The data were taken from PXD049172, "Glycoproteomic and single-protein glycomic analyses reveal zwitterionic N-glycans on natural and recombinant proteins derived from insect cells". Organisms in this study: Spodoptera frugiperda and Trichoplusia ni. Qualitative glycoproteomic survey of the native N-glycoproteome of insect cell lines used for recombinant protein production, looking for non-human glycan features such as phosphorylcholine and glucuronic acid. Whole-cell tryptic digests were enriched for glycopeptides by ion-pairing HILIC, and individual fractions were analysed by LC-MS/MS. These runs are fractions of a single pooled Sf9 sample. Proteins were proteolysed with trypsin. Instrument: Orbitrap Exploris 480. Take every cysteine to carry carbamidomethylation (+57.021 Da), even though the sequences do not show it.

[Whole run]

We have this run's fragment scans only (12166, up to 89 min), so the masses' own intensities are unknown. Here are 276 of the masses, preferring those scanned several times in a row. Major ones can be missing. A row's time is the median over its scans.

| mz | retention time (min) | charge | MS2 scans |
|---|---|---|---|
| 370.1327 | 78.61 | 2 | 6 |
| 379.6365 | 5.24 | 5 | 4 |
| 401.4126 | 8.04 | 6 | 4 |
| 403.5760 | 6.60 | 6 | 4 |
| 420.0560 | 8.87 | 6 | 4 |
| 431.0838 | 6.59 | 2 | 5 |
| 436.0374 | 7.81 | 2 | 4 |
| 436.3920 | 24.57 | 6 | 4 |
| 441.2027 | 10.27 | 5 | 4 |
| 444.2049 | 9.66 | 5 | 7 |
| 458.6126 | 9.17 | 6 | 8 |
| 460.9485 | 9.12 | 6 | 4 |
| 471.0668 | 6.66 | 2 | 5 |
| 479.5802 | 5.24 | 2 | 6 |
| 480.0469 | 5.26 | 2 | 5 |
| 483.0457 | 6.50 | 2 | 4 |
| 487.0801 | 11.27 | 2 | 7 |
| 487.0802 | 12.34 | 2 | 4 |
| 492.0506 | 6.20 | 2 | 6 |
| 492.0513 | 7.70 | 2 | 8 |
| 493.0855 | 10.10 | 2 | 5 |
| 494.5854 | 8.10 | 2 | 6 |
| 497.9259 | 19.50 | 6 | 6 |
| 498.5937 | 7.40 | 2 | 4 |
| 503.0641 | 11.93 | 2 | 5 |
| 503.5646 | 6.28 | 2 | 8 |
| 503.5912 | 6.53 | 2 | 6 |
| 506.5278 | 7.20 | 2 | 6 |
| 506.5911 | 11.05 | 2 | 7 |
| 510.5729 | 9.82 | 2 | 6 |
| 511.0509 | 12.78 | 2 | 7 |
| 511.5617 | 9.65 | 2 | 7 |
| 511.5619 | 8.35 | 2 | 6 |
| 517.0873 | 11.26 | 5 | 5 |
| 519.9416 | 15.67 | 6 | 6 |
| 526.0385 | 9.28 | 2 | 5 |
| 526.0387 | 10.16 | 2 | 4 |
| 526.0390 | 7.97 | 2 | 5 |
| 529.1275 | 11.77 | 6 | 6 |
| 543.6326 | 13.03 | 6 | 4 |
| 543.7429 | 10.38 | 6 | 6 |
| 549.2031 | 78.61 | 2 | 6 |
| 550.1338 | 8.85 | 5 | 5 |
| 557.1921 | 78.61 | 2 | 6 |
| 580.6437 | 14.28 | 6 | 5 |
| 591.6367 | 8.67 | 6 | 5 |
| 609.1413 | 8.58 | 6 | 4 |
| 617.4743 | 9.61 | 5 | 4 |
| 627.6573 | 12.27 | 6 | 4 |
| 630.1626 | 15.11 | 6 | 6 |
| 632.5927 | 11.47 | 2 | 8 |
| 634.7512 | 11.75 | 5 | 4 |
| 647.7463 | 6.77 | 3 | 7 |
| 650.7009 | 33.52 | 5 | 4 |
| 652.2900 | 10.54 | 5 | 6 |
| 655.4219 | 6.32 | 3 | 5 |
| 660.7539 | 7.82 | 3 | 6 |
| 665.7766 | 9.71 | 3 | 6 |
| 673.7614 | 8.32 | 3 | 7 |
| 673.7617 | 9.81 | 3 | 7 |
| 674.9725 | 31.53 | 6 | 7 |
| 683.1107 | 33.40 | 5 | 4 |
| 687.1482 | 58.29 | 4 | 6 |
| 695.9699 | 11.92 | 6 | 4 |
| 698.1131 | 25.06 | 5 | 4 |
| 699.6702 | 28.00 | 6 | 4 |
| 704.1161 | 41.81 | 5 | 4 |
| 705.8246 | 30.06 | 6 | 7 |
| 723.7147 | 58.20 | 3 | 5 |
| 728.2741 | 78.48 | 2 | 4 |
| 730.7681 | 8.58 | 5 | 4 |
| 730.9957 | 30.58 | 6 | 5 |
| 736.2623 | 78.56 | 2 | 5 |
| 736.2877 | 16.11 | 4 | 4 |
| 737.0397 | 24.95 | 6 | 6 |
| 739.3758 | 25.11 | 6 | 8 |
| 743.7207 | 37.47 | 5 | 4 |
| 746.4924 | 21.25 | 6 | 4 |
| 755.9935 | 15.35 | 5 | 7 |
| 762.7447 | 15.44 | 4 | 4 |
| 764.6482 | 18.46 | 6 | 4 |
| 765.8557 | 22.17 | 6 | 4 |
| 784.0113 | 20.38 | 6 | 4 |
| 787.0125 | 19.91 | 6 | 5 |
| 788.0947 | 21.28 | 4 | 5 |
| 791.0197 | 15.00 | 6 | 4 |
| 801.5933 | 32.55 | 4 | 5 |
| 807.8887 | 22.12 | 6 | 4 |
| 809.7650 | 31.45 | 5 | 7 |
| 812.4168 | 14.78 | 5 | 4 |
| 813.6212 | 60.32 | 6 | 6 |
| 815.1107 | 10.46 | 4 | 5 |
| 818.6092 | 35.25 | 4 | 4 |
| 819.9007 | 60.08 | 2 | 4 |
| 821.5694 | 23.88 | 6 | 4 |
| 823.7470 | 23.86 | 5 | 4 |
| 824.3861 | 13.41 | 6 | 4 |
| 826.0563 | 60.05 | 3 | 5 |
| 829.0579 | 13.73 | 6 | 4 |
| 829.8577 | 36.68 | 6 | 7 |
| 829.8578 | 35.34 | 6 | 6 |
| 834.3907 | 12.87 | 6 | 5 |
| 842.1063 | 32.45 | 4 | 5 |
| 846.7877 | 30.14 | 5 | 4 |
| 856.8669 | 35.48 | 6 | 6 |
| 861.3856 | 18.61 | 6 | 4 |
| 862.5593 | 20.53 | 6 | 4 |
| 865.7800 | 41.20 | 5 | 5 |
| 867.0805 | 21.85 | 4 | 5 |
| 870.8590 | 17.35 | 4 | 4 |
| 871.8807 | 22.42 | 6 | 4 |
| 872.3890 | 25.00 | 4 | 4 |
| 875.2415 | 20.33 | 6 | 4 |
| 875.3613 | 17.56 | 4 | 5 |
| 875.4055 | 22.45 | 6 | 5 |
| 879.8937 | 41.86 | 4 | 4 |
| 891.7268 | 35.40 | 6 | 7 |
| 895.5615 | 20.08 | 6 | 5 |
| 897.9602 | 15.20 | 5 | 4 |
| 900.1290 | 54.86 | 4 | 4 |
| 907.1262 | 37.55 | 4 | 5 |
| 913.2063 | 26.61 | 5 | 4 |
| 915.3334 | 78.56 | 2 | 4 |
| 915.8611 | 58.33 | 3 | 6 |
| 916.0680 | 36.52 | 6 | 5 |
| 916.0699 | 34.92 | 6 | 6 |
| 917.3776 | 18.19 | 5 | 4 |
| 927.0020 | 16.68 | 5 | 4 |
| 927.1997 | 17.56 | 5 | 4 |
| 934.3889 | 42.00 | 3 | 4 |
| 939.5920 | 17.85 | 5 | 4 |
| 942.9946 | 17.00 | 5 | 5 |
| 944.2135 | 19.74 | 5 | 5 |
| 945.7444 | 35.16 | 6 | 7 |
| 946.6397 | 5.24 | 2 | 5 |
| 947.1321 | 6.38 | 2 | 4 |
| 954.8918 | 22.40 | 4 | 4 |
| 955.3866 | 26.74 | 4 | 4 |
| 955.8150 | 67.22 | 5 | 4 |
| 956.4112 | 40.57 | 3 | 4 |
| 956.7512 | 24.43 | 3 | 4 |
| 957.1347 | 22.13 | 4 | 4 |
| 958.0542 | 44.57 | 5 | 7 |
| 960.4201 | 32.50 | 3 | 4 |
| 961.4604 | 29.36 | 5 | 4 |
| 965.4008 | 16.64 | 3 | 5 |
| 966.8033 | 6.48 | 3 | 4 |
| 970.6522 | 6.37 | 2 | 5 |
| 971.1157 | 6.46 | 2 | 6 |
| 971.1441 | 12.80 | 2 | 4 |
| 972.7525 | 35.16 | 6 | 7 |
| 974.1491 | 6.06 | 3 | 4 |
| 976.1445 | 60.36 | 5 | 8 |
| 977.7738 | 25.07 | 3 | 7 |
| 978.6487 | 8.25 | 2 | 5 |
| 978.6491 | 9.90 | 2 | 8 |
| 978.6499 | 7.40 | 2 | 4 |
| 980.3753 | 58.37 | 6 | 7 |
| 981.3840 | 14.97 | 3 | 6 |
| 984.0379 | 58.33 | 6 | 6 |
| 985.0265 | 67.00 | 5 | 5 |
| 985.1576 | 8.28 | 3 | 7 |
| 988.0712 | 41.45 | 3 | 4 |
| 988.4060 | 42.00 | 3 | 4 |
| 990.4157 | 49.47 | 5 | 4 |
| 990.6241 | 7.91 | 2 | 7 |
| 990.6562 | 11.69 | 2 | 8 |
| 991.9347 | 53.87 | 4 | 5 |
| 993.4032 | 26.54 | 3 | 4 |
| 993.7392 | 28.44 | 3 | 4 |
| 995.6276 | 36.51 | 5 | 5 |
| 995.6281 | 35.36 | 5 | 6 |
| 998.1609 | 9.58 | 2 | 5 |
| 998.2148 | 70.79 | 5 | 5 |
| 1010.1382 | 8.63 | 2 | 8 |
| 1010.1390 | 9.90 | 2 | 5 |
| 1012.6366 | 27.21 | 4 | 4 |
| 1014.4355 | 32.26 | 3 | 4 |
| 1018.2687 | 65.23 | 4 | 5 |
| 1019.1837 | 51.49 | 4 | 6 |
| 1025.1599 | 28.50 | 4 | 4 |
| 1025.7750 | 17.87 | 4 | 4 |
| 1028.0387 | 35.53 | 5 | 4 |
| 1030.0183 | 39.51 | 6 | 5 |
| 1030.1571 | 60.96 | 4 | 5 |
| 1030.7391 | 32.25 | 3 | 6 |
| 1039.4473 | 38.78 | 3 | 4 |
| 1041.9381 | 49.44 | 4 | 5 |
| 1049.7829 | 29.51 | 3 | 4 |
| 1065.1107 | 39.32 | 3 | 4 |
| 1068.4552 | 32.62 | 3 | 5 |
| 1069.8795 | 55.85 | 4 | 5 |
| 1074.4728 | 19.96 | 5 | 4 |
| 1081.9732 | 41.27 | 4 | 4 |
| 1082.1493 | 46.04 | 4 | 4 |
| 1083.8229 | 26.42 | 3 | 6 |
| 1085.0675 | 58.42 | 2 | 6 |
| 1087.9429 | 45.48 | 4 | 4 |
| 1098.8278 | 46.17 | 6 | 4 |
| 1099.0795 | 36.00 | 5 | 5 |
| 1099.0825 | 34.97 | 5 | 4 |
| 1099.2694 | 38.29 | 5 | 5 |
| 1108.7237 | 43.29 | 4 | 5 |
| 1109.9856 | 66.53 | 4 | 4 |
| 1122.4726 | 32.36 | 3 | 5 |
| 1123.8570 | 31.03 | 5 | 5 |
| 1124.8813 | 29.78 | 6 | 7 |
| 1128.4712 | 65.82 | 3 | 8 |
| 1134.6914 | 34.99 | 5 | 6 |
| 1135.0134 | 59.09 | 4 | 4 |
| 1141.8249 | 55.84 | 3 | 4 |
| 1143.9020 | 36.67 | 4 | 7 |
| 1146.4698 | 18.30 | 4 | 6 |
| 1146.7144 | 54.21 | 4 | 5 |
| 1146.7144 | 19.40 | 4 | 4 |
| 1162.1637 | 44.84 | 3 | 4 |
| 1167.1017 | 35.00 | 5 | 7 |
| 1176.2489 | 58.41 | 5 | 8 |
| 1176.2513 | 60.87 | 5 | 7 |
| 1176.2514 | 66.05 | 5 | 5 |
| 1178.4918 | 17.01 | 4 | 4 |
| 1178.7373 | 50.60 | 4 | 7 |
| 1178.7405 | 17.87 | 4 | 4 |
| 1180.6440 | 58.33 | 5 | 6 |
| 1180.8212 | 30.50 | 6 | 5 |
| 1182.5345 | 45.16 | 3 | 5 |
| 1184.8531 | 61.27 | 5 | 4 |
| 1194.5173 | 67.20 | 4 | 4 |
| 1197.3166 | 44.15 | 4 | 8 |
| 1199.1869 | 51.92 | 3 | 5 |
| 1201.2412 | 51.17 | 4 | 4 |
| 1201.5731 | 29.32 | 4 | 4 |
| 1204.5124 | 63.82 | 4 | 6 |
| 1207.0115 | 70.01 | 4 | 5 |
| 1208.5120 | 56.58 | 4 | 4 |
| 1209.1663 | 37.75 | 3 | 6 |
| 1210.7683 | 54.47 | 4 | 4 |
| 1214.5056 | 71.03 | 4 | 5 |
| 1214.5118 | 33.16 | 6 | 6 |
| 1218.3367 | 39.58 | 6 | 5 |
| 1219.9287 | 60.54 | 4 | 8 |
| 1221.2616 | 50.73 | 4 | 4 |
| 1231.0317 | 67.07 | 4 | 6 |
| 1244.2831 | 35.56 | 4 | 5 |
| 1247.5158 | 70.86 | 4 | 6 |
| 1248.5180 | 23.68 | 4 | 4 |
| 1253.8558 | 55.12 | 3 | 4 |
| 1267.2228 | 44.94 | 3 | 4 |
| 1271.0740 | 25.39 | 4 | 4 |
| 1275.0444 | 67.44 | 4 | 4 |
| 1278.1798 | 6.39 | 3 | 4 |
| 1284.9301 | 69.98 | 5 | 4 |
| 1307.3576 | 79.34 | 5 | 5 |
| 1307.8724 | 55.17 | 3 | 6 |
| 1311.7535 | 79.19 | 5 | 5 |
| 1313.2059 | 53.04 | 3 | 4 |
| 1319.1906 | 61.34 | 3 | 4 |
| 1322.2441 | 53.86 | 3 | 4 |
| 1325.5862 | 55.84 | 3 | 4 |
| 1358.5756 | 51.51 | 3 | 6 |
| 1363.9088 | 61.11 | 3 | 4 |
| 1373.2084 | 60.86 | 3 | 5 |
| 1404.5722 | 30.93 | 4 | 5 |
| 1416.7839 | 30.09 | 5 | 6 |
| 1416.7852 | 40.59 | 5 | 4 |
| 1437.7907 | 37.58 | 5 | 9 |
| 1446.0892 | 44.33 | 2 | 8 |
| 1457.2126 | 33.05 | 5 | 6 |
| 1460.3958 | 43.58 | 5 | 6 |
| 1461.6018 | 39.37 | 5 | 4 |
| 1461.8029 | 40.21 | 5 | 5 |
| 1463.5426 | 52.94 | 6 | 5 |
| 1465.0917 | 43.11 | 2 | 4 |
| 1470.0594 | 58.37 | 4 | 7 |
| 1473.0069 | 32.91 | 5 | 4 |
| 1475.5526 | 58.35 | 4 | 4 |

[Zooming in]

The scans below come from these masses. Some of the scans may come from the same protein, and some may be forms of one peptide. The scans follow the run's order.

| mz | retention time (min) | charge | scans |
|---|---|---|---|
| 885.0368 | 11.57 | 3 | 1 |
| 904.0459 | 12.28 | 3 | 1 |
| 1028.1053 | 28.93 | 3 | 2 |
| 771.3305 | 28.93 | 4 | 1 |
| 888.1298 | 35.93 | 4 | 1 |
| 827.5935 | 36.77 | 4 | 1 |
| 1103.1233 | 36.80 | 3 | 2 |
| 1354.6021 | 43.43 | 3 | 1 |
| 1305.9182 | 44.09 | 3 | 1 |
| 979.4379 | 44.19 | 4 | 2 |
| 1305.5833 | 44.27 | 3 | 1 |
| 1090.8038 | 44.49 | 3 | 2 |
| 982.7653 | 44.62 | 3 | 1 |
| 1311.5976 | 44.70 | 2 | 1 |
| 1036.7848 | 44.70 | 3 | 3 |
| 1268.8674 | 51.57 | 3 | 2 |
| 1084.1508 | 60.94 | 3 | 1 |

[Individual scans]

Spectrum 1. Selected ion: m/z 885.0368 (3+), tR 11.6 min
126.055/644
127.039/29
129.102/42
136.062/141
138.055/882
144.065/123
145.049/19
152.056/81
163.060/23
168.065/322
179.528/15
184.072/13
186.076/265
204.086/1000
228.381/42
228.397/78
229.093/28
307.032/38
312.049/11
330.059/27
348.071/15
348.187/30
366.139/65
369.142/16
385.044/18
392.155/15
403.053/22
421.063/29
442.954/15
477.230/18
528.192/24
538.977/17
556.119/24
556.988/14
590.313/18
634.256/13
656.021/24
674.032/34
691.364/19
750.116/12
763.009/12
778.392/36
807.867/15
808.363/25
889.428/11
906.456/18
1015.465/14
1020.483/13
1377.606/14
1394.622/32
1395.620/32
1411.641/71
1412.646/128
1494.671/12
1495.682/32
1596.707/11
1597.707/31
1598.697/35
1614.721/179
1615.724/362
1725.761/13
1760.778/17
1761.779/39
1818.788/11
Annotation: 204.09 is oxonium HexNAc | 138.06 is oxonium HexNAc fragment | 168.07 is oxonium HexNAc-2H2O | 186.08 is oxonium HexNAc-H2O | 1614.72 is Y1 | 144.07 is oxonium HexNAc fragment | 1411.64 is Y0 | 366.14 is oxonium HexHexNAc | 129.10 is y1-H2O | 778.39 is y7 | 348.19 is y3 | 229.09 is b2 | 808.36 is Y1²⁺+i | 528.19 is oxonium Hex2HexNAc | 691.36 is y6 | 590.31 is y5 | 477.23 is y4 | 906.46 is y8 | 1760.78 is Y1+Fuc | 807.87 is Y1²⁺ | 392.16 is b3 | 634.26 is b5 | 889.43 is y8-NH3
Peptide: NNYN[+1241.4545]QSTLESNK (confidence 90%)
Protein: V-type proton ATPase subunit a (LOC118268468, A0A9R0F6C3)

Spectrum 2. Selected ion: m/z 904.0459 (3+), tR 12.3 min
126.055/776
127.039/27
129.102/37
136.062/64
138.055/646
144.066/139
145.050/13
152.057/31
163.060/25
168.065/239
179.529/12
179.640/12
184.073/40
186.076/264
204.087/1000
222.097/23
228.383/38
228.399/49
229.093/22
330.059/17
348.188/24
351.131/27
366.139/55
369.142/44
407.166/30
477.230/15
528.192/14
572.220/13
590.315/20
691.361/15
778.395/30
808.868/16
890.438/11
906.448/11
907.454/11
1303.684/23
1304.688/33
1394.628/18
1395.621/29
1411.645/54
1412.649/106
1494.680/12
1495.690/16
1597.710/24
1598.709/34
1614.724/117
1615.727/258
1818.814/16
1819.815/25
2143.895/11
Annotation: 204.09 is oxonium HexNAc | 138.06 is oxonium HexNAc fragment | 186.08 is oxonium HexNAc-H2O | 168.07 is oxonium HexNAc-2H2O | 144.07 is oxonium HexNAc fragment | 1614.72 is Y1 | 366.14 is oxonium HexHexNAc | 1411.65 is Y0 | 129.10 is y1-H2O | 778.40 is y7 | 348.19 is y3 | 229.09 is b2 | 590.32 is y5 | 691.36 is y6 | 477.23 is y4 | 528.19 is oxonium Hex2HexNAc | 907.45 is y8+i | 906.45 is y8
Peptide: NNYN[+1298.4760]QSTLESNK (confidence 90%)
Protein: V-type proton ATPase subunit a (LOC118268468, A0A9R0F6C3)

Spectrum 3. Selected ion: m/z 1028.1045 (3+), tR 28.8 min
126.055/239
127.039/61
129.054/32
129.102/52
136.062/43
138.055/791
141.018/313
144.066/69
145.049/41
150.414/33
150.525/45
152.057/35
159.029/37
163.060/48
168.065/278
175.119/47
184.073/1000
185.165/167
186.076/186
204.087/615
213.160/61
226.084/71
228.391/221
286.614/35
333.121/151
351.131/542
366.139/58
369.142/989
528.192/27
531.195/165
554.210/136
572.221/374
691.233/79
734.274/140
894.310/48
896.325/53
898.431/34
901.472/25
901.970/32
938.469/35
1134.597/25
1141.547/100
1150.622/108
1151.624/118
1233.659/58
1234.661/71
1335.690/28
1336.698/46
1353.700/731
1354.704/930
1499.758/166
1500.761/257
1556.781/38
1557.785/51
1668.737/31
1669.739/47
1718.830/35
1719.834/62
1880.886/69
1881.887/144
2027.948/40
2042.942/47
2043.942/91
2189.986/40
Annotation: 1354.70 is Y1+i | 138.06 is oxonium HexNAc fragment | 1353.70 is Y1 | 204.09 is oxonium HexNAc | 168.07 is oxonium HexNAc-2H2O | 1500.76 is Y1+Fuc+i | 186.08 is oxonium HexNAc-H2O | 185.17 is a2 | 1499.76 is Y1+Fuc | 1881.89 is Y4+i | 1151.62 is Y0+i | 1150.62 is Y0 | 2043.94 is Y5+i | 144.07 is oxonium HexNAc fragment | 1880.89 is Y4 | 1719.83 is Y3+i | 213.16 is b2 | 366.14 is oxonium HexHexNAc | 1557.79 is Y2+i | 2042.94 is Y5 | 175.12 is y1 | 1556.78 is Y2 | 1718.83 is Y3 | 938.47 is y9 | 528.19 is oxonium Hex2HexNAc
Peptide: VISGVSN[+1930.6923]FTAR with an M+1 precursor (confidence 90%)
Protein: Protein Skeletor, isoforms B/C isoform X1 (LOC118270244, A0A9R0D688)

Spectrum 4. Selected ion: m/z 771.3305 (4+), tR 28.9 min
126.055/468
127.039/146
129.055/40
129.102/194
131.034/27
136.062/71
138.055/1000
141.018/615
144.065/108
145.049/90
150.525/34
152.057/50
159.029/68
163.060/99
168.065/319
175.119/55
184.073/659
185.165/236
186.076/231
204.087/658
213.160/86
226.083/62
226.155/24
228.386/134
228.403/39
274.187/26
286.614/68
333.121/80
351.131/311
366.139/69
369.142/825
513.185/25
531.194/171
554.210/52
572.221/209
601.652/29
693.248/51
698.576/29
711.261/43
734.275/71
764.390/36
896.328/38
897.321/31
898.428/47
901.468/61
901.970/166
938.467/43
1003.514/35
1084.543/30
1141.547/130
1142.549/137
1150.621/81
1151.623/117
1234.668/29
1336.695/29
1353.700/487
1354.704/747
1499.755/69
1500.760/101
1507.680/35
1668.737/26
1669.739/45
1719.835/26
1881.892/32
Annotation: 138.06 is oxonium HexNAc fragment | 1354.70 is Y1+i | 204.09 is oxonium HexNAc | 1353.70 is Y1 | 168.07 is oxonium HexNAc-2H2O | 185.17 is a2 | 186.08 is oxonium HexNAc-H2O | 1151.62 is Y0+i | 144.07 is oxonium HexNAc fragment | 1500.76 is Y1+Fuc+i | 213.16 is b2 | 1150.62 is Y0 | 366.14 is oxonium HexHexNAc | 1499.76 is Y1+Fuc | 175.12 is y1 | 938.47 is y9
Peptide: VISGVSN[+1930.6923]FTAR with an M+1 precursor (confidence 90%)
Protein: Protein Skeletor, isoforms B/C isoform X1 (LOC118270244, A0A9R0D688)

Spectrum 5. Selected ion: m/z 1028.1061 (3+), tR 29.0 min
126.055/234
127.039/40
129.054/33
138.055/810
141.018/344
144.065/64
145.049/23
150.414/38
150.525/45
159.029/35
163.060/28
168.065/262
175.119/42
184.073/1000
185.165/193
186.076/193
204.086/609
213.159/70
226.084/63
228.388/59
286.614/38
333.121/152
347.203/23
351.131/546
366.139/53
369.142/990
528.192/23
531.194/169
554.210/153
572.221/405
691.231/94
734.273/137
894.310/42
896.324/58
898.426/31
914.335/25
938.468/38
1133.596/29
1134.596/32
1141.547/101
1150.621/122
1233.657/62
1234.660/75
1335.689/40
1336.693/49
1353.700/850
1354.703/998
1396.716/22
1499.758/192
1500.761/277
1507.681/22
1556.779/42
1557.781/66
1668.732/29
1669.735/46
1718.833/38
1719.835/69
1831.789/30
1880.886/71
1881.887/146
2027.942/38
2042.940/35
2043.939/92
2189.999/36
Annotation: 1354.70 is Y1+i | 1353.70 is Y1 | 138.06 is oxonium HexNAc fragment | 204.09 is oxonium HexNAc | 1500.76 is Y1+Fuc+i | 168.07 is oxonium HexNAc-2H2O | 186.08 is oxonium HexNAc-H2O | 185.17 is a2 | 1499.76 is Y1+Fuc | 1881.89 is Y4+i | 1150.62 is Y0 | 2043.94 is Y5+i | 1880.89 is Y4 | 213.16 is b2 | 1719.84 is Y3+i | 1557.78 is Y2+i | 144.07 is oxonium HexNAc fragment | 366.14 is oxonium HexHexNAc | 1556.78 is Y2 | 175.12 is y1 | 1718.83 is Y3 | 938.47 is y9 | 2042.94 is Y5 | 528.19 is oxonium Hex2HexNAc | 347.20 is y3
Peptide: VISGVSN[+1930.6923]FTAR with an M+1 precursor (confidence 90%)
Protein: Protein Skeletor, isoforms B/C isoform X1 (LOC118270244, A0A9R0D688)

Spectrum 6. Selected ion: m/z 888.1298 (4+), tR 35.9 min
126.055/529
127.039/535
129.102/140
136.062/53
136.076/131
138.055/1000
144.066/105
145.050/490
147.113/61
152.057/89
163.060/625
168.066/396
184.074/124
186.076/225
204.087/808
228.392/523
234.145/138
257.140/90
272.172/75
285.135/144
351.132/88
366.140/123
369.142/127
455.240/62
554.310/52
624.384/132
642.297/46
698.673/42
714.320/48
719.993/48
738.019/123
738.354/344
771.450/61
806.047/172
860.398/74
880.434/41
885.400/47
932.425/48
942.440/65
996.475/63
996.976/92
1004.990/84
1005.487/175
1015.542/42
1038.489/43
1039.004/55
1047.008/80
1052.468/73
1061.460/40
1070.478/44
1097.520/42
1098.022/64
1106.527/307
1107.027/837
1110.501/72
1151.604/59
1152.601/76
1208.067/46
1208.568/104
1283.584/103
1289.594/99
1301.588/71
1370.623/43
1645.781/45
Annotation: 138.06 is oxonium HexNAc fragment | 204.09 is oxonium HexNAc | 168.07 is oxonium HexNAc-2H2O | 1106.53 is Y1²⁺ | 186.08 is oxonium HexNAc-H2O | 1005.49 is Y0²⁺+i | 624.38 is y6 | 136.08 is Y immonium | 738.02 is Y1³⁺ | 366.14 is oxonium HexHexNAc | 144.07 is oxonium HexNAc fragment | 1208.57 is Y2²⁺+i | 1004.99 is Y0²⁺ | 1152.60 is y10+i | 272.17 is y2 | 860.40 is b15-H2O²⁺ | 771.45 is y7 | 1151.60 is y10 | 1208.07 is Y2²⁺
Peptide: HN[+1540.5285]LSQYDHNEFPGVVPR (confidence 90%)
Protein: Mannosyltransferase (LOC118275590, A0A9R0DDR4)

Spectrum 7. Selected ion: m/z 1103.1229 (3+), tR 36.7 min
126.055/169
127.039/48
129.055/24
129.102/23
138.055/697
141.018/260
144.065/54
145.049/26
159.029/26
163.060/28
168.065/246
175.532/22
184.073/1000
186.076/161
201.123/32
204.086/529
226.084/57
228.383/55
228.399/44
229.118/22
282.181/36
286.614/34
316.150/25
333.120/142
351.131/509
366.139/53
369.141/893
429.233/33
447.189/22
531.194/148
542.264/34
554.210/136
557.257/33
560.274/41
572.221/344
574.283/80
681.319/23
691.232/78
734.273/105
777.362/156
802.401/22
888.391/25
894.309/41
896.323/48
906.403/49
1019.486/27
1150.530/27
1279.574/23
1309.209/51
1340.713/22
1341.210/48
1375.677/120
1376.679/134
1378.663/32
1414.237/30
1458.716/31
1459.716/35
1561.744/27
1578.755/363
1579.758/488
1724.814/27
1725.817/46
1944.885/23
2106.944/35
Annotation: 138.06 is oxonium HexNAc fragment | 204.09 is oxonium HexNAc | 1579.76 is Y1+i | 1578.76 is Y1 | 168.07 is oxonium HexNAc-2H2O | 186.08 is oxonium HexNAc-H2O | 1376.68 is Y0+i | 1375.68 is Y0 | 574.28 is y5 | 144.07 is oxonium HexNAc fragment | 366.14 is oxonium HexHexNAc | 1725.82 is Y1+Fuc+i | 560.27 is b5 | 282.18 is b3-H2O | 542.26 is b5-H2O | 429.23 is b4 | 557.26 is y5-NH3 | 201.12 is b2 | 1724.81 is Y1+Fuc | 316.15 is int SVE | 129.10 is y1-H2O | 447.19 is int SVEM | 802.40 is b7
Peptide: ISVEMIEPN[+1930.6923]DTK with an M+1 precursor (confidence 90%)
Protein: Uncharacterized protein LOC118279296 isoform X3 (LOC118279296, A0A9R0DX23)

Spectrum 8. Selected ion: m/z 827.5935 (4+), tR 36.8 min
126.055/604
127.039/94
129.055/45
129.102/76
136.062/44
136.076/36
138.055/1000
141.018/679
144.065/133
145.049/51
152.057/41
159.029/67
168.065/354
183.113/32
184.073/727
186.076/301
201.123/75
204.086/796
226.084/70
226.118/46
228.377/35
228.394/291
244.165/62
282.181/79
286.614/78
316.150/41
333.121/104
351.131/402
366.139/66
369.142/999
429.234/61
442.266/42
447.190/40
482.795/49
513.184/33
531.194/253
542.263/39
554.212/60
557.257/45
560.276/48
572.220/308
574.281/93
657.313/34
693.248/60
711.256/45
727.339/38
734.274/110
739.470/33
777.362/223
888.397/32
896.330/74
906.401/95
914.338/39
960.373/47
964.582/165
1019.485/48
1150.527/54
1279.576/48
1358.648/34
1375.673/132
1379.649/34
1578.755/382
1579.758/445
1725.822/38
Annotation: 138.06 is oxonium HexNAc fragment | 204.09 is oxonium HexNAc | 1579.76 is Y1+i | 1578.76 is Y1 | 168.07 is oxonium HexNAc-2H2O | 186.08 is oxonium HexNAc-H2O | 144.07 is oxonium HexNAc fragment | 1375.67 is Y0 | 574.28 is y5 | 282.18 is b3-H2O | 129.10 is y1-H2O | 201.12 is b2 | 366.14 is oxonium HexHexNAc | 429.23 is b4 | 560.28 is b5 | 557.26 is y5-NH3 | 316.15 is int SVE | 447.19 is int SVEM | 542.26 is b5-H2O | 183.11 is b2-H2O
Peptide: ISVEMIEPN[+1930.6923]DTK with an M+1 precursor (confidence 90%)
Protein: Uncharacterized protein LOC118279296 isoform X3 (LOC118279296, A0A9R0DX23)

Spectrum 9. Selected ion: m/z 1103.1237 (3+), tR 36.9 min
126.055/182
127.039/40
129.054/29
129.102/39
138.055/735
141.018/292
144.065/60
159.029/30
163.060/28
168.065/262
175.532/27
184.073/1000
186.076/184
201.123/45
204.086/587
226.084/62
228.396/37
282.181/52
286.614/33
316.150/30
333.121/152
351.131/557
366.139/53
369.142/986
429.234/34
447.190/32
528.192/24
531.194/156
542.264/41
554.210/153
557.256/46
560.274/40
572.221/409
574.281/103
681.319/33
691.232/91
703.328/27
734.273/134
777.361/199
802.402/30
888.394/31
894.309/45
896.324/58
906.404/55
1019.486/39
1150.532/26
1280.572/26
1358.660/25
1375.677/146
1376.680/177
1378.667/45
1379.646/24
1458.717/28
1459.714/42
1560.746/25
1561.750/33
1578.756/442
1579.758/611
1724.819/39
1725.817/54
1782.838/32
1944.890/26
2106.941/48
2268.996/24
Annotation: 138.06 is oxonium HexNAc fragment | 1579.76 is Y1+i | 204.09 is oxonium HexNAc | 1578.76 is Y1 | 168.07 is oxonium HexNAc-2H2O | 186.08 is oxonium HexNAc-H2O | 1376.68 is Y0+i | 1375.68 is Y0 | 574.28 is y5 | 144.07 is oxonium HexNAc fragment | 1725.82 is Y1+Fuc+i | 366.14 is oxonium HexHexNAc | 282.18 is b3-H2O | 557.26 is y5-NH3 | 201.12 is b2 | 542.26 is b5-H2O | 560.27 is b5 | 129.10 is y1-H2O | 1724.82 is Y1+Fuc | 429.23 is b4 | 447.19 is int SVEM | 316.15 is int SVE | 802.40 is b7 | 703.33 is y6 | 528.19 is oxonium Hex2HexNAc
Peptide: ISVEMIEPN[+1930.6923]DTK with an M+1 precursor (confidence 90%)
Protein: Uncharacterized protein LOC118279296 isoform X3 (LOC118279296, A0A9R0DX23)

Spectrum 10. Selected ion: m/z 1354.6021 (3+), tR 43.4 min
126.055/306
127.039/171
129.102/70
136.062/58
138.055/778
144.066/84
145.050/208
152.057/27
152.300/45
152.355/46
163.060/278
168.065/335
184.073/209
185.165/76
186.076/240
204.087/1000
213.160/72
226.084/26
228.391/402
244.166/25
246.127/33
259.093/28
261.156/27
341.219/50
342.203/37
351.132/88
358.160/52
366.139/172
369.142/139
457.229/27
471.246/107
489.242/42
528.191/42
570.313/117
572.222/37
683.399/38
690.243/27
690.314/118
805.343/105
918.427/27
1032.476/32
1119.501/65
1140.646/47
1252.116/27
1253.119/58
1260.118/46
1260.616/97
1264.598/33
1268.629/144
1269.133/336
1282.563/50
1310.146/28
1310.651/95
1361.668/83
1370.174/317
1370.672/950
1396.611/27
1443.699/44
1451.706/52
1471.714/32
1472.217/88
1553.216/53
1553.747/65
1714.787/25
Annotation: 204.09 is oxonium HexNAc | 1370.67 is Y1²⁺+i | 138.06 is oxonium HexNAc fragment | 1269.13 is Y0²⁺+i | 168.07 is oxonium HexNAc-2H2O | 1370.17 is Y1²⁺ | 186.08 is oxonium HexNAc-H2O | 366.14 is oxonium HexHexNAc | 1268.63 is Y0²⁺ | 690.31 is y6 | 570.31 is b5 | 471.25 is b4 | 805.34 is y7 | 1472.22 is Y2²⁺+i | 144.07 is oxonium HexNAc fragment | 185.17 is a2 | 213.16 is b2 | 129.10 is y1-H2O | 1119.50 is y10 | 358.16 is int VEE | 1282.56 is y11 | 1140.65 is b10 | 489.24 is y4 | 528.19 is oxonium Hex2HexNAc | 683.40 is b6 | 342.20 is b3 | 1471.71 is Y2²⁺ | 1032.48 is y9 | 259.09 is int EE | 261.16 is y2 | 918.43 is y8 | 457.23 is int VEEV | 1396.61 is y12 | 1714.79 is Y5²⁺
Peptide: IVEEVISEKLNYSNIDSNNNNK plus an N-glycan near 1525 Da; its composition is open, taking the precursor as the M+1 isotope peak (confidence 90%)
Protein: Mannosyltransferase (LOC118275590, A0A9R0DDR4)

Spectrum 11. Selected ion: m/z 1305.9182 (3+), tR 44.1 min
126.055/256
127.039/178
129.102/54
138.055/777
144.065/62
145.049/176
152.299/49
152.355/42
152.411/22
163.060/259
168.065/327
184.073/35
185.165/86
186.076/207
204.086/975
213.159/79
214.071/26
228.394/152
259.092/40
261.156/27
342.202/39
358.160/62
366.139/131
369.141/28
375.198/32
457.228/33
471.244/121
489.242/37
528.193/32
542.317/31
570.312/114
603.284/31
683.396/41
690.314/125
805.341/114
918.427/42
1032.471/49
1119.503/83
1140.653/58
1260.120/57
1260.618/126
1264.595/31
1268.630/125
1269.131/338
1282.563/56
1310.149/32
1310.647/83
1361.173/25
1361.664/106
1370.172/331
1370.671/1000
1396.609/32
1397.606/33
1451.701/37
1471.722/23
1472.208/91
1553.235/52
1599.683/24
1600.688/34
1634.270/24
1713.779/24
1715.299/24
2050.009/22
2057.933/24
Annotation: 1370.67 is Y1²⁺+i | 204.09 is oxonium HexNAc | 138.06 is oxonium HexNAc fragment | 1269.13 is Y0²⁺+i | 1370.17 is Y1²⁺ | 168.07 is oxonium HexNAc-2H2O | 186.08 is oxonium HexNAc-H2O | 366.14 is oxonium HexHexNAc | 690.31 is y6 | 1268.63 is Y0²⁺ | 471.24 is b4 | 805.34 is y7 | 570.31 is b5 | 185.17 is a2 | 1119.50 is y10 | 213.16 is b2 | 358.16 is int VEE | 144.07 is oxonium HexNAc fragment | 1140.65 is b10 | 1282.56 is y11 | 129.10 is y1-H2O | 1032.47 is y9 | 918.43 is y8 | 683.40 is b6 | 259.09 is int EE | 342.20 is b3 | 489.24 is y4 | 1397.61 is y12+i | 457.23 is int VEEV | 528.19 is oxonium Hex2HexNAc | 1396.61 is y12 | 375.20 is y3 | 542.32 is a5 | 603.28 is y5 | 261.16 is y2
Peptide: IVEEVISEKLN[+1378.4757]YSNIDSNNNNK with an M+1 precursor (confidence 90%)
Protein: Mannosyltransferase (LOC118275590, A0A9R0DDR4)

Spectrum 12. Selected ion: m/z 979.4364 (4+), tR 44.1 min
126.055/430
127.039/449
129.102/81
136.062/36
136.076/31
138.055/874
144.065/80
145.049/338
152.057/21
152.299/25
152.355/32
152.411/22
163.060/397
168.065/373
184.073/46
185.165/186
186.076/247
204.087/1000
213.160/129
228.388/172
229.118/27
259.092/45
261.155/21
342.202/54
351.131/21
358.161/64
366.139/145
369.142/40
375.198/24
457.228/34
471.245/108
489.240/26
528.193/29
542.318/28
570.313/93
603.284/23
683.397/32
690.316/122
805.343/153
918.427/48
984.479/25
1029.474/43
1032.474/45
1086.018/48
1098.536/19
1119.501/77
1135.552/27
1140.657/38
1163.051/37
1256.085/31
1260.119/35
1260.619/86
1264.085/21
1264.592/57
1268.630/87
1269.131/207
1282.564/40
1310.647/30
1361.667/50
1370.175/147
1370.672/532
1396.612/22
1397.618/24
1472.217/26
Annotation: 204.09 is oxonium HexNAc | 138.06 is oxonium HexNAc fragment | 168.07 is oxonium HexNAc-2H2O | 186.08 is oxonium HexNAc-H2O | 1269.13 is Y0²⁺+i | 185.17 is a2 | 805.34 is y7 | 1370.18 is Y1²⁺ | 366.14 is oxonium HexHexNAc | 213.16 is b2 | 690.32 is y6 | 471.25 is b4 | 570.31 is b5 | 1268.63 is Y0²⁺ | 129.10 is y1-H2O | 144.07 is oxonium HexNAc fragment | 1119.50 is y10 | 358.16 is int VEE | 342.20 is b3 | 918.43 is y8 | 259.09 is int EE | 1032.47 is y9 | 1282.56 is y11 | 1140.66 is b10 | 457.23 is int VEEV | 683.40 is b6 | 136.08 is Y immonium | 528.19 is oxonium Hex2HexNAc | 542.32 is a5 | 229.12 is int VE | 489.24 is y4 | 375.20 is y3 | 1397.62 is y12+i | 603.28 is y5 | 1396.61 is y12 | 261.16 is y2
Peptide: IVEEVISEKLN[+1378.4757]YSNIDSNNNNK (confidence 90%)
Protein: Mannosyltransferase (LOC118275590, A0A9R0DDR4)

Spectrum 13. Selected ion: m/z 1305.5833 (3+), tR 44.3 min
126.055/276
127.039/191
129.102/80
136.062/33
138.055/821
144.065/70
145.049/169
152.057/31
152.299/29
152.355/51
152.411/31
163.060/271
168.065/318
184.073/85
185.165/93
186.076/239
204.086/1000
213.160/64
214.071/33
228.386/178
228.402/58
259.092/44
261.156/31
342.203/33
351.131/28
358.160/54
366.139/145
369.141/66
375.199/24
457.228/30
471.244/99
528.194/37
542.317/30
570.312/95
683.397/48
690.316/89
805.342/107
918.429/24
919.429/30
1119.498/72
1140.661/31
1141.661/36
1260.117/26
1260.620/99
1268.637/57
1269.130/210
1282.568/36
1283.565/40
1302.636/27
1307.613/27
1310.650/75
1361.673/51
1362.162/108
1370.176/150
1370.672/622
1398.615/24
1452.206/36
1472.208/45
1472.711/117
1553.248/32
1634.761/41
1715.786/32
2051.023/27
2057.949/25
Annotation: 204.09 is oxonium HexNAc | 138.06 is oxonium HexNAc fragment | 168.07 is oxonium HexNAc-2H2O | 186.08 is oxonium HexNAc-H2O | 1370.18 is Y1²⁺ | 366.14 is oxonium HexHexNAc | 805.34 is y7 | 471.24 is b4 | 570.31 is b5 | 185.17 is a2 | 690.32 is y6 | 129.10 is y1-H2O | 1119.50 is y10 | 144.07 is oxonium HexNAc fragment | 213.16 is b2 | 1268.64 is Y0²⁺ | 358.16 is int VEE | 683.40 is b6 | 259.09 is int EE | 1283.57 is y11+i | 528.19 is oxonium Hex2HexNAc | 1282.57 is y11 | 1141.66 is b10+i | 342.20 is b3 | 1140.66 is b10 | 261.16 is y2 | 542.32 is a5 | 457.23 is int VEEV | 375.20 is y3 | 918.43 is y8
Peptide: IVEEVISEKLN[+1378.4757]YSNIDSNNNNK (confidence 90%)
Protein: Mannosyltransferase (LOC118275590, A0A9R0DDR4)

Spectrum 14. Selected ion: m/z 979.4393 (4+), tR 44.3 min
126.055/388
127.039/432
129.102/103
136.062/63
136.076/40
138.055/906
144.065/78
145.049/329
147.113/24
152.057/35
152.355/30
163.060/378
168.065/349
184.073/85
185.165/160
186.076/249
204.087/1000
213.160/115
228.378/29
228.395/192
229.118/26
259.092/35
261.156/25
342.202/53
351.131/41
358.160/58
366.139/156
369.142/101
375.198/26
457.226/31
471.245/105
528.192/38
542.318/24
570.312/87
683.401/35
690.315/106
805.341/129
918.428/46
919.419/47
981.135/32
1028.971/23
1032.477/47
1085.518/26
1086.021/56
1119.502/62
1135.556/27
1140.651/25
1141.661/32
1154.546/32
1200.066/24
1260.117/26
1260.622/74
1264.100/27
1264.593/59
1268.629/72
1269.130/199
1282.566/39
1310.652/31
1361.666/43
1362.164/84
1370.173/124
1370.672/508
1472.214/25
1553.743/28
Annotation: 204.09 is oxonium HexNAc | 138.06 is oxonium HexNAc fragment | 168.07 is oxonium HexNAc-2H2O | 186.08 is oxonium HexNAc-H2O | 1269.13 is Y0²⁺+i | 185.17 is a2 | 366.14 is oxonium HexHexNAc | 805.34 is y7 | 1370.17 is Y1²⁺ | 213.16 is b2 | 690.32 is y6 | 471.25 is b4 | 129.10 is y1-H2O | 570.31 is b5 | 144.07 is oxonium HexNAc fragment | 1268.63 is Y0²⁺ | 1119.50 is y10 | 358.16 is int VEE | 342.20 is b3 | 1032.48 is y9 | 918.43 is y8 | 136.08 is Y immonium | 1282.57 is y11 | 528.19 is oxonium Hex2HexNAc | 259.09 is int EE | 683.40 is b6 | 1141.66 is b10+i | 457.23 is int VEEV | 375.20 is y3 | 229.12 is int VE | 261.16 is y2 | 1140.65 is b10 | 542.32 is a5 | 147.11 is y1
Peptide: IVEEVISEKLN[+1378.4757]YSNIDSNNNNK (confidence 90%)
Protein: Mannosyltransferase (LOC118275590, A0A9R0DDR4)

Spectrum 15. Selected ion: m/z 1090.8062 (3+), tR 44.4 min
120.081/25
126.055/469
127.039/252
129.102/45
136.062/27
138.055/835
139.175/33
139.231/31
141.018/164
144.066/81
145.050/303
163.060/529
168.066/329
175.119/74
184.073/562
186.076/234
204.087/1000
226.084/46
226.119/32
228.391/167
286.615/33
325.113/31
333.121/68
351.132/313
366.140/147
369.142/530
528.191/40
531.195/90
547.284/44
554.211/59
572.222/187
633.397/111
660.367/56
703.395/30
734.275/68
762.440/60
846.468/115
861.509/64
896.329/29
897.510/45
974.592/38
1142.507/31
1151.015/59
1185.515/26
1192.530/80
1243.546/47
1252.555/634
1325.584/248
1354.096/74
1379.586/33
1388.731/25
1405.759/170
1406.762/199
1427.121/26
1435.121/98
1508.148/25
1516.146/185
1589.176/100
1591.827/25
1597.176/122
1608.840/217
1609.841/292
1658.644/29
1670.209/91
Annotation: 204.09 is oxonium HexNAc | 138.06 is oxonium HexNAc fragment | 184.07 is b2-H2O | 168.07 is oxonium HexNAc-2H2O | 1609.84 is Y1+i | 186.08 is oxonium HexNAc-H2O | 1608.84 is Y1 | 1406.76 is Y0+i | 1405.76 is Y0 | 366.14 is oxonium HexHexNAc | 633.40 is y5 | 144.07 is oxonium HexNAc fragment | 861.51 is y7 | 762.44 is y6 | 129.10 is y1-H2O | 528.19 is oxonium Hex2HexNAc | 974.59 is y8 | 703.40 is Y0²⁺
Peptide: N[+1864.6342]STEIVEPYILK (confidence 90%)
Protein: acid phosphatase (SFRICE_004004, A0A2H1V4F9)

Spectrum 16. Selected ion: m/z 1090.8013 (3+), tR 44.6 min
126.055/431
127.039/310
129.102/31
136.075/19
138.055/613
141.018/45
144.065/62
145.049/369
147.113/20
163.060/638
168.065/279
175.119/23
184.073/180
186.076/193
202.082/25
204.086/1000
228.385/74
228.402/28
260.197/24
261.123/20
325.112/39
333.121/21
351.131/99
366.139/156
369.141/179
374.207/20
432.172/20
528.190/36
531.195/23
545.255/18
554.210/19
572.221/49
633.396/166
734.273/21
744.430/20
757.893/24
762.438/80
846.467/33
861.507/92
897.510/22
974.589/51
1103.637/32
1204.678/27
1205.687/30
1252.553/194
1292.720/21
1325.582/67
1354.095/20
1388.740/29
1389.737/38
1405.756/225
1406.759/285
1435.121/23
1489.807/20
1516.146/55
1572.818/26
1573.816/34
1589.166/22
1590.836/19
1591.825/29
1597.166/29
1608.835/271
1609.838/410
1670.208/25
Annotation: 204.09 is oxonium HexNAc | 138.06 is oxonium HexNAc fragment | 1609.84 is Y1+i | 1406.76 is Y0+i | 168.07 is oxonium HexNAc-2H2O | 1608.84 is Y1 | 1405.76 is Y0 | 186.08 is oxonium HexNAc-H2O | 184.07 is b2-H2O | 633.40 is y5 | 366.14 is oxonium HexHexNAc | 861.51 is y7 | 762.44 is y6 | 144.07 is oxonium HexNAc fragment | 974.59 is y8 | 528.19 is oxonium Hex2HexNAc | 1103.64 is y9 | 129.10 is y1-H2O | 1205.69 is y10+i | 1204.68 is y10 | 202.08 is b2 | 260.20 is y2 | 432.17 is b4 | 147.11 is y1 | 261.12 is int PY | 374.21 is int PYI | 744.43 is y6-H2O | 136.08 is Y immonium | 545.26 is b5
Peptide: N[+1864.6342]STEIVEPYILK (confidence 90%)
Protein: acid phosphatase (SFRICE_004004, A0A2H1V4F9)

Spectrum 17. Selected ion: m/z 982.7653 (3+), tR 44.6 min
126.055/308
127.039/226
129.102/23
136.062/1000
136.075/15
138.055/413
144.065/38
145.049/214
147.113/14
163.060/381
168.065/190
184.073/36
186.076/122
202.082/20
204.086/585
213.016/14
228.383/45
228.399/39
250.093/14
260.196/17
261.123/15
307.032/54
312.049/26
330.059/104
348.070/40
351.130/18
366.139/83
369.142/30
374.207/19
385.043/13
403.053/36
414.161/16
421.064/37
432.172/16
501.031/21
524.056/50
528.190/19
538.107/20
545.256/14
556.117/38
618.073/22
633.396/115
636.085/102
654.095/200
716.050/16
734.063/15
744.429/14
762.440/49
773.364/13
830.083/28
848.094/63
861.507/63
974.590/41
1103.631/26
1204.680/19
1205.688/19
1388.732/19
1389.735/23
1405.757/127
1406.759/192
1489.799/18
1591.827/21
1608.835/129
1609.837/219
Annotation: 204.09 is oxonium HexNAc | 138.06 is oxonium HexNAc fragment | 1609.84 is Y1+i | 1406.76 is Y0+i | 168.07 is oxonium HexNAc-2H2O | 1608.84 is Y1 | 1405.76 is Y0 | 186.08 is oxonium HexNAc-H2O | 633.40 is y5 | 366.14 is oxonium HexHexNAc | 861.51 is y7 | 762.44 is y6 | 974.59 is y8 | 144.07 is oxonium HexNAc fragment | 184.07 is b2-H2O | 1103.63 is y9 | 129.10 is y1-H2O | 202.08 is b2 | 1205.69 is y10+i | 374.21 is int PYI | 1204.68 is y10 | 528.19 is oxonium Hex2HexNAc | 260.20 is y2 | 432.17 is b4 | 414.16 is b4-H2O | 136.08 is Y immonium | 147.11 is y1 | 545.26 is b5 | 744.43 is y6-H2O | 773.36 is b7
Peptide: N[+1540.5285]STEIVEPYILK (confidence 90%)
Protein: acid phosphatase (SFRICE_004004, A0A2H1V4F9)

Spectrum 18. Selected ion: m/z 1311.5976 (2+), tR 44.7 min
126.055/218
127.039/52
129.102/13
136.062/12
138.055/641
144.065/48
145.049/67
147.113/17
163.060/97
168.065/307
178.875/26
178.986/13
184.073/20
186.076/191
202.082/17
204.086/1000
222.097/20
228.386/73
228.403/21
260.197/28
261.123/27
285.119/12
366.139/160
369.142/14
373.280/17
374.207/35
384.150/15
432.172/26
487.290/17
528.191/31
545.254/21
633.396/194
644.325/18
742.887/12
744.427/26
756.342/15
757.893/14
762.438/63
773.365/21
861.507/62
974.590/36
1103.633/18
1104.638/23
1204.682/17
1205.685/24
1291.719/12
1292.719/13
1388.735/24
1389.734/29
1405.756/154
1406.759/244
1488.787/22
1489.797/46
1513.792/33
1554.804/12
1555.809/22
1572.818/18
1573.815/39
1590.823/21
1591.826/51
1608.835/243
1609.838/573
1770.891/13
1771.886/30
Annotation: 204.09 is oxonium HexNAc | 138.06 is oxonium HexNAc fragment | 168.07 is oxonium HexNAc-2H2O | 1406.76 is Y0+i | 1608.84 is Y1 | 633.40 is y5 | 186.08 is oxonium HexNAc-H2O | 366.14 is oxonium HexHexNAc | 1405.76 is Y0 | 762.44 is y6 | 861.51 is y7 | 144.07 is oxonium HexNAc fragment | 974.59 is y8 | 374.21 is int PYI | 528.19 is oxonium Hex2HexNAc | 260.20 is y2 | 261.12 is int PY | 432.17 is b4 | 744.43 is y6-H2O | 1205.69 is y10+i | 1104.64 is y9+i | 545.25 is b5 | 773.37 is b7 | 184.07 is b2-H2O | 1103.63 is y9 | 644.33 is b6 | 373.28 is y3 | 487.29 is int PYIL | 147.11 is y1 | 1204.68 is y10 | 202.08 is b2 | 756.34 is b7-NH3 | 1292.72 is y11+i | 129.10 is y1-H2O | 1291.72 is y11 | 285.12 is b3-H2O
Peptide: N[+1216.4229]STEIVEPYILK (confidence 90%)
Protein: acid phosphatase (SFRICE_004004, A0A2H1V4F9)

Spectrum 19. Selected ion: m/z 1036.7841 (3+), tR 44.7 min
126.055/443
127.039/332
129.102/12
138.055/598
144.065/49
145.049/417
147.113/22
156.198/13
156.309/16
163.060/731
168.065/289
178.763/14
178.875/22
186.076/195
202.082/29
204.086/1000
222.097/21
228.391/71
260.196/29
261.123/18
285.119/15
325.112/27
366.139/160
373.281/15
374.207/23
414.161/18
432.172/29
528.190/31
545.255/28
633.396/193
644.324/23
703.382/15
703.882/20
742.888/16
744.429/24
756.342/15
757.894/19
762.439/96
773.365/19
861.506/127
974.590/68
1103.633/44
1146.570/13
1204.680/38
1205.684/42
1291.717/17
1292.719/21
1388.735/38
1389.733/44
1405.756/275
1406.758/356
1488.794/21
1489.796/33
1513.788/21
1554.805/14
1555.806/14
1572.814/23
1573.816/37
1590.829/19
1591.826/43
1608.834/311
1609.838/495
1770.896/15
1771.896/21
Annotation: 204.09 is oxonium HexNAc | 138.06 is oxonium HexNAc fragment | 1609.84 is Y1+i | 1406.76 is Y0+i | 1608.83 is Y1 | 168.07 is oxonium HexNAc-2H2O | 1405.76 is Y0 | 186.08 is oxonium HexNAc-H2O | 633.40 is y5 | 366.14 is oxonium HexHexNAc | 861.51 is y7 | 762.44 is y6 | 974.59 is y8 | 144.07 is oxonium HexNAc fragment | 1103.63 is y9 | 1205.68 is y10+i | 1204.68 is y10 | 528.19 is oxonium Hex2HexNAc | 260.20 is y2 | 202.08 is b2 | 432.17 is b4 | 545.26 is b5 | 744.43 is y6-H2O | 374.21 is int PYI | 644.32 is b6 | 147.11 is y1 | 1292.72 is y11+i | 703.88 is Y0²⁺+i | 773.37 is b7 | 414.16 is b4-H2O | 261.12 is int PY | 1291.72 is y11 | 756.34 is b7-NH3 | 285.12 is b3-H2O | 373.28 is y3 | 703.38 is Y0²⁺ | 1146.57 is b10 | 129.10 is y1-H2O
Peptide: N[+1702.5813]STEIVEPYILK (confidence 90%)
Protein: acid phosphatase (SFRICE_004004, A0A2H1V4F9)

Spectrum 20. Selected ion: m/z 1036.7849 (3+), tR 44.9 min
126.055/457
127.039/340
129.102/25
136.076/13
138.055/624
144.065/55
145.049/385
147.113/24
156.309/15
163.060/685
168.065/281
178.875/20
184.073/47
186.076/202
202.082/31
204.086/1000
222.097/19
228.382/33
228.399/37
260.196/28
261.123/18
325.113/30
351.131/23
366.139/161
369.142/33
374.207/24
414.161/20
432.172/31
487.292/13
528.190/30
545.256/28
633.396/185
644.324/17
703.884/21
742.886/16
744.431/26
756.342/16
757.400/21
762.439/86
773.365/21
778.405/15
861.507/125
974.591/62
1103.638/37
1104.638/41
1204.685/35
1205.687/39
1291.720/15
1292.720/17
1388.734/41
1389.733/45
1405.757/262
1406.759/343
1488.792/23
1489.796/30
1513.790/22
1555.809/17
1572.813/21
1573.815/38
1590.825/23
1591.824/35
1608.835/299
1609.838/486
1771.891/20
Annotation: 204.09 is oxonium HexNAc | 138.06 is oxonium HexNAc fragment | 1609.84 is Y1+i | 1406.76 is Y0+i | 1608.84 is Y1 | 168.07 is oxonium HexNAc-2H2O | 1405.76 is Y0 | 186.08 is oxonium HexNAc-H2O | 633.40 is y5 | 366.14 is oxonium HexHexNAc | 861.51 is y7 | 762.44 is y6 | 974.59 is y8 | 144.07 is oxonium HexNAc fragment | 184.07 is b2-H2O | 1104.64 is y9+i | 1205.69 is y10+i | 1103.64 is y9 | 1204.69 is y10 | 202.08 is b2 | 432.17 is b4 | 528.19 is oxonium Hex2HexNAc | 260.20 is y2 | 545.26 is b5 | 744.43 is y6-H2O | 129.10 is y1-H2O | 374.21 is int PYI | 147.11 is y1 | 773.37 is b7 | 414.16 is b4-H2O | 261.12 is int PY | 1292.72 is y11+i | 644.32 is b6 | 756.34 is b7-NH3 | 1291.72 is y11 | 487.29 is int PYIL | 136.08 is Y immonium
Peptide: N[+1702.5813]STEIVEPYILK (confidence 90%)
Protein: acid phosphatase (SFRICE_004004, A0A2H1V4F9)

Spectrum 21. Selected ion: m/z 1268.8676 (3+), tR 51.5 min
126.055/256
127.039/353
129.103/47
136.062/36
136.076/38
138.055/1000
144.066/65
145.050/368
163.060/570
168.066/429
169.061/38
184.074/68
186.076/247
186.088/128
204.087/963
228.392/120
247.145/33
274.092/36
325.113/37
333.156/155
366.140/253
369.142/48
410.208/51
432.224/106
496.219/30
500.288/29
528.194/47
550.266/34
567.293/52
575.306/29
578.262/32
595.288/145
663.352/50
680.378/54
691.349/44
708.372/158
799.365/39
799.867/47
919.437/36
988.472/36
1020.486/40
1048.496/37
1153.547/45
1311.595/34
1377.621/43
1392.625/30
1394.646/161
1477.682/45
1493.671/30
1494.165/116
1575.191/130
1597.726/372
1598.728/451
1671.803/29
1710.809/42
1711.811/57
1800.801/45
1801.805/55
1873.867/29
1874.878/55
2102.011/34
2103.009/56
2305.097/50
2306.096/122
Annotation: 138.06 is oxonium HexNAc fragment | 204.09 is oxonium HexNAc | 168.07 is oxonium HexNAc-2H2O | 366.14 is oxonium HexHexNAc | 186.08 is oxonium HexNAc-H2O | 1394.65 is y12 | 708.37 is b6 | 333.16 is b3 | 595.29 is b5 | 186.09 is b2 | 2306.10 is Y1+i | 432.22 is b4 | 144.07 is oxonium HexNAc fragment | 2103.01 is Y0+i | 680.38 is a6 | 567.29 is a5 | 410.21 is int FVY | 2305.10 is Y1 | 528.19 is oxonium Hex2HexNAc | 129.10 is y1-H2O | 691.35 is b6-NH3 | 1377.62 is y12-NH3 | 1020.49 is y9 | 169.06 is b2-NH3 | 136.08 is Y immonium | 919.44 is y8 | 2102.01 is Y0 | 247.15 is int FV | 578.26 is b5-NH3 | 575.31 is y5
Peptide: GQFVYIPYN[+1702.5813]TSQEALEDK (confidence 90%)
Protein: Tyrosine-protein kinase receptor (LOC118265106, A0A9R0EHC7)

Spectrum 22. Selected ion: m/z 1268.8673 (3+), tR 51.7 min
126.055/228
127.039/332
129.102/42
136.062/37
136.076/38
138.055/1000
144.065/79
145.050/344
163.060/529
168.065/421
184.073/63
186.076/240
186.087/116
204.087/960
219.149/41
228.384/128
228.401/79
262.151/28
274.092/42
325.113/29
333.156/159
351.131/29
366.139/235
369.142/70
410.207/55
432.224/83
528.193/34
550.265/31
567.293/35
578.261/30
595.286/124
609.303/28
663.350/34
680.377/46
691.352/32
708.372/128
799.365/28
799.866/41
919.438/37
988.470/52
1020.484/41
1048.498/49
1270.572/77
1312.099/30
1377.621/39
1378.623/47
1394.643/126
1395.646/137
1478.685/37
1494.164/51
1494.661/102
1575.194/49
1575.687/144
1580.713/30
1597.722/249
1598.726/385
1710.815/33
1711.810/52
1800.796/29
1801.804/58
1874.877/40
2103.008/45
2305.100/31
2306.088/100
Annotation: none
Peptide: unassigned

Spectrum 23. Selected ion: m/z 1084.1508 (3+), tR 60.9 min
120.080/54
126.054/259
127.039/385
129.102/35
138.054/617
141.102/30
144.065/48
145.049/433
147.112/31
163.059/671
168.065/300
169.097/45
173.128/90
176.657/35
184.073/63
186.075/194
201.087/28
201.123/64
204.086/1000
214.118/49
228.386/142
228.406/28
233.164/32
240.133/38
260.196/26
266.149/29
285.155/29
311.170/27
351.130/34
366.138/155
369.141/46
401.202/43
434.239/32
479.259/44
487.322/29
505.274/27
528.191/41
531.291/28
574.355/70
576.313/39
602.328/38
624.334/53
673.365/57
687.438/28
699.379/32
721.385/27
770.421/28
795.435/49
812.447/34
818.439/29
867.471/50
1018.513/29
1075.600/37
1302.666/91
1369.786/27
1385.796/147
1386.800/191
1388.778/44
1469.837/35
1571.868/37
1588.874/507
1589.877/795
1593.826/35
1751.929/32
Annotation: 204.09 is oxonium HexNAc | 1589.88 is Y1+i | 138.05 is oxonium HexNAc fragment | 1588.87 is Y1 | 168.07 is oxonium HexNAc-2H2O | 186.08 is oxonium HexNAc-H2O | 1386.80 is Y0+i | 366.14 is oxonium HexHexNAc | 1385.80 is Y0 | 173.13 is a2 | 574.36 is y5 | 201.12 is b2 | 144.07 is oxonium HexNAc fragment | 401.20 is b4 | 528.19 is oxonium Hex2HexNAc | 129.10 is y1-H2O | 812.45 is b8 | 147.11 is y1 | 487.32 is y4 | 687.44 is y6 | 201.09 is int AE | 260.20 is y2
Peptide: TVAEIAN[+1864.6342]ISNILK (confidence 90%)
Protein: Metallophosphoesterase 1 isoform X1 (LOC118273748, A0A9R0EVR3)

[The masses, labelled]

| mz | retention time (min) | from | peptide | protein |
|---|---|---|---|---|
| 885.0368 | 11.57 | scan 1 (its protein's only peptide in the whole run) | NNYN[+1241.4545]QSTLESNK | V-type proton ATPase subunit a (A0A9R0F6C3) (rests on one peptide) |
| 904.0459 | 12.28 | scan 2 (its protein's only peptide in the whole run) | NNYN[+1298.4760]QSTLESNK | V-type proton ATPase subunit a (A0A9R0F6C3) (rests on one peptide) |
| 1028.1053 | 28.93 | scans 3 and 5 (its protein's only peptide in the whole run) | VISGVSN[+1930.6923]FTAR with an M+1 precursor | Protein Skeletor, isoforms B/C isoform X1 (A0A9R0D688) (rests on one peptide) |
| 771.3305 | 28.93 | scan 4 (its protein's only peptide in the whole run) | VISGVSN[+1930.6923]FTAR with an M+1 precursor | Protein Skeletor, isoforms B/C isoform X1 (A0A9R0D688) (rests on one peptide) |
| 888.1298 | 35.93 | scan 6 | HN[+1540.5285]LSQYDHNEFPGVVPR | Mannosyltransferase (A0A9R0DDR4) |
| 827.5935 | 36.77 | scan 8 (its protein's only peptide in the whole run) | ISVEMIEPN[+1930.6923]DTK with an M+1 precursor | Uncharacterized protein LOC118279296 isoform X3 (A0A9R0DX23) (rests on one peptide) |
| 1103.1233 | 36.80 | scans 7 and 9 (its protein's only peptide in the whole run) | ISVEMIEPN[+1930.6923]DTK with an M+1 precursor | Uncharacterized protein LOC118279296 isoform X3 (A0A9R0DX23) (rests on one peptide) |
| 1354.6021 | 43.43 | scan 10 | IVEEVISEKLNYSNIDSNNNNK carrying about 1525 Da of N-glycan of unsettled composition, taking the precursor as the M+1 isotope peak | Mannosyltransferase (A0A9R0DDR4) |
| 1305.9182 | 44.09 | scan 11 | IVEEVISEKLN[+1378.4757]YSNIDSNNNNK with an M+1 precursor | Mannosyltransferase (A0A9R0DDR4) |
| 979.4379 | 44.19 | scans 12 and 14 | IVEEVISEKLN[+1378.4757]YSNIDSNNNNK | Mannosyltransferase (A0A9R0DDR4) |
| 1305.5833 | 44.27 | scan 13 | IVEEVISEKLN[+1378.4757]YSNIDSNNNNK | Mannosyltransferase (A0A9R0DDR4) |
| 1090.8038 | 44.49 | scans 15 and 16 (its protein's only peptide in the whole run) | N[+1864.6342]STEIVEPYILK | acid phosphatase (A0A2H1V4F9) (rests on one peptide) |
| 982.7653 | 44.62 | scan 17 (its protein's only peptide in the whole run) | N[+1540.5285]STEIVEPYILK | acid phosphatase (A0A2H1V4F9) (rests on one peptide) |
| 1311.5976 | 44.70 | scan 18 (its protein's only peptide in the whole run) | N[+1216.4229]STEIVEPYILK | acid phosphatase (A0A2H1V4F9) (rests on one peptide) |
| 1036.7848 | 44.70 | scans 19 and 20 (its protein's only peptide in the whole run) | N[+1702.5813]STEIVEPYILK | acid phosphatase (A0A2H1V4F9) (rests on one peptide) |
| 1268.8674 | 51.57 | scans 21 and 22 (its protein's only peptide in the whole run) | GQFVYIPYN[+1702.5813]TSQEALEDK | Tyrosine-protein kinase receptor (A0A9R0EHC7) (rests on one peptide) |
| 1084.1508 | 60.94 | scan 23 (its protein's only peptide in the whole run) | TVAEIAN[+1864.6342]ISNILK | Metallophosphoesterase 1 isoform X1 (A0A9R0EVR3) (rests on one peptide) |

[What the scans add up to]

- Scans 6, 10, 11, 12, 13 and 14: 2 peptides of Mannosyltransferase (LOC118275590, A0A9R0DDR4). These scans cover residues 38-54 and 748-769 of its 769 residues.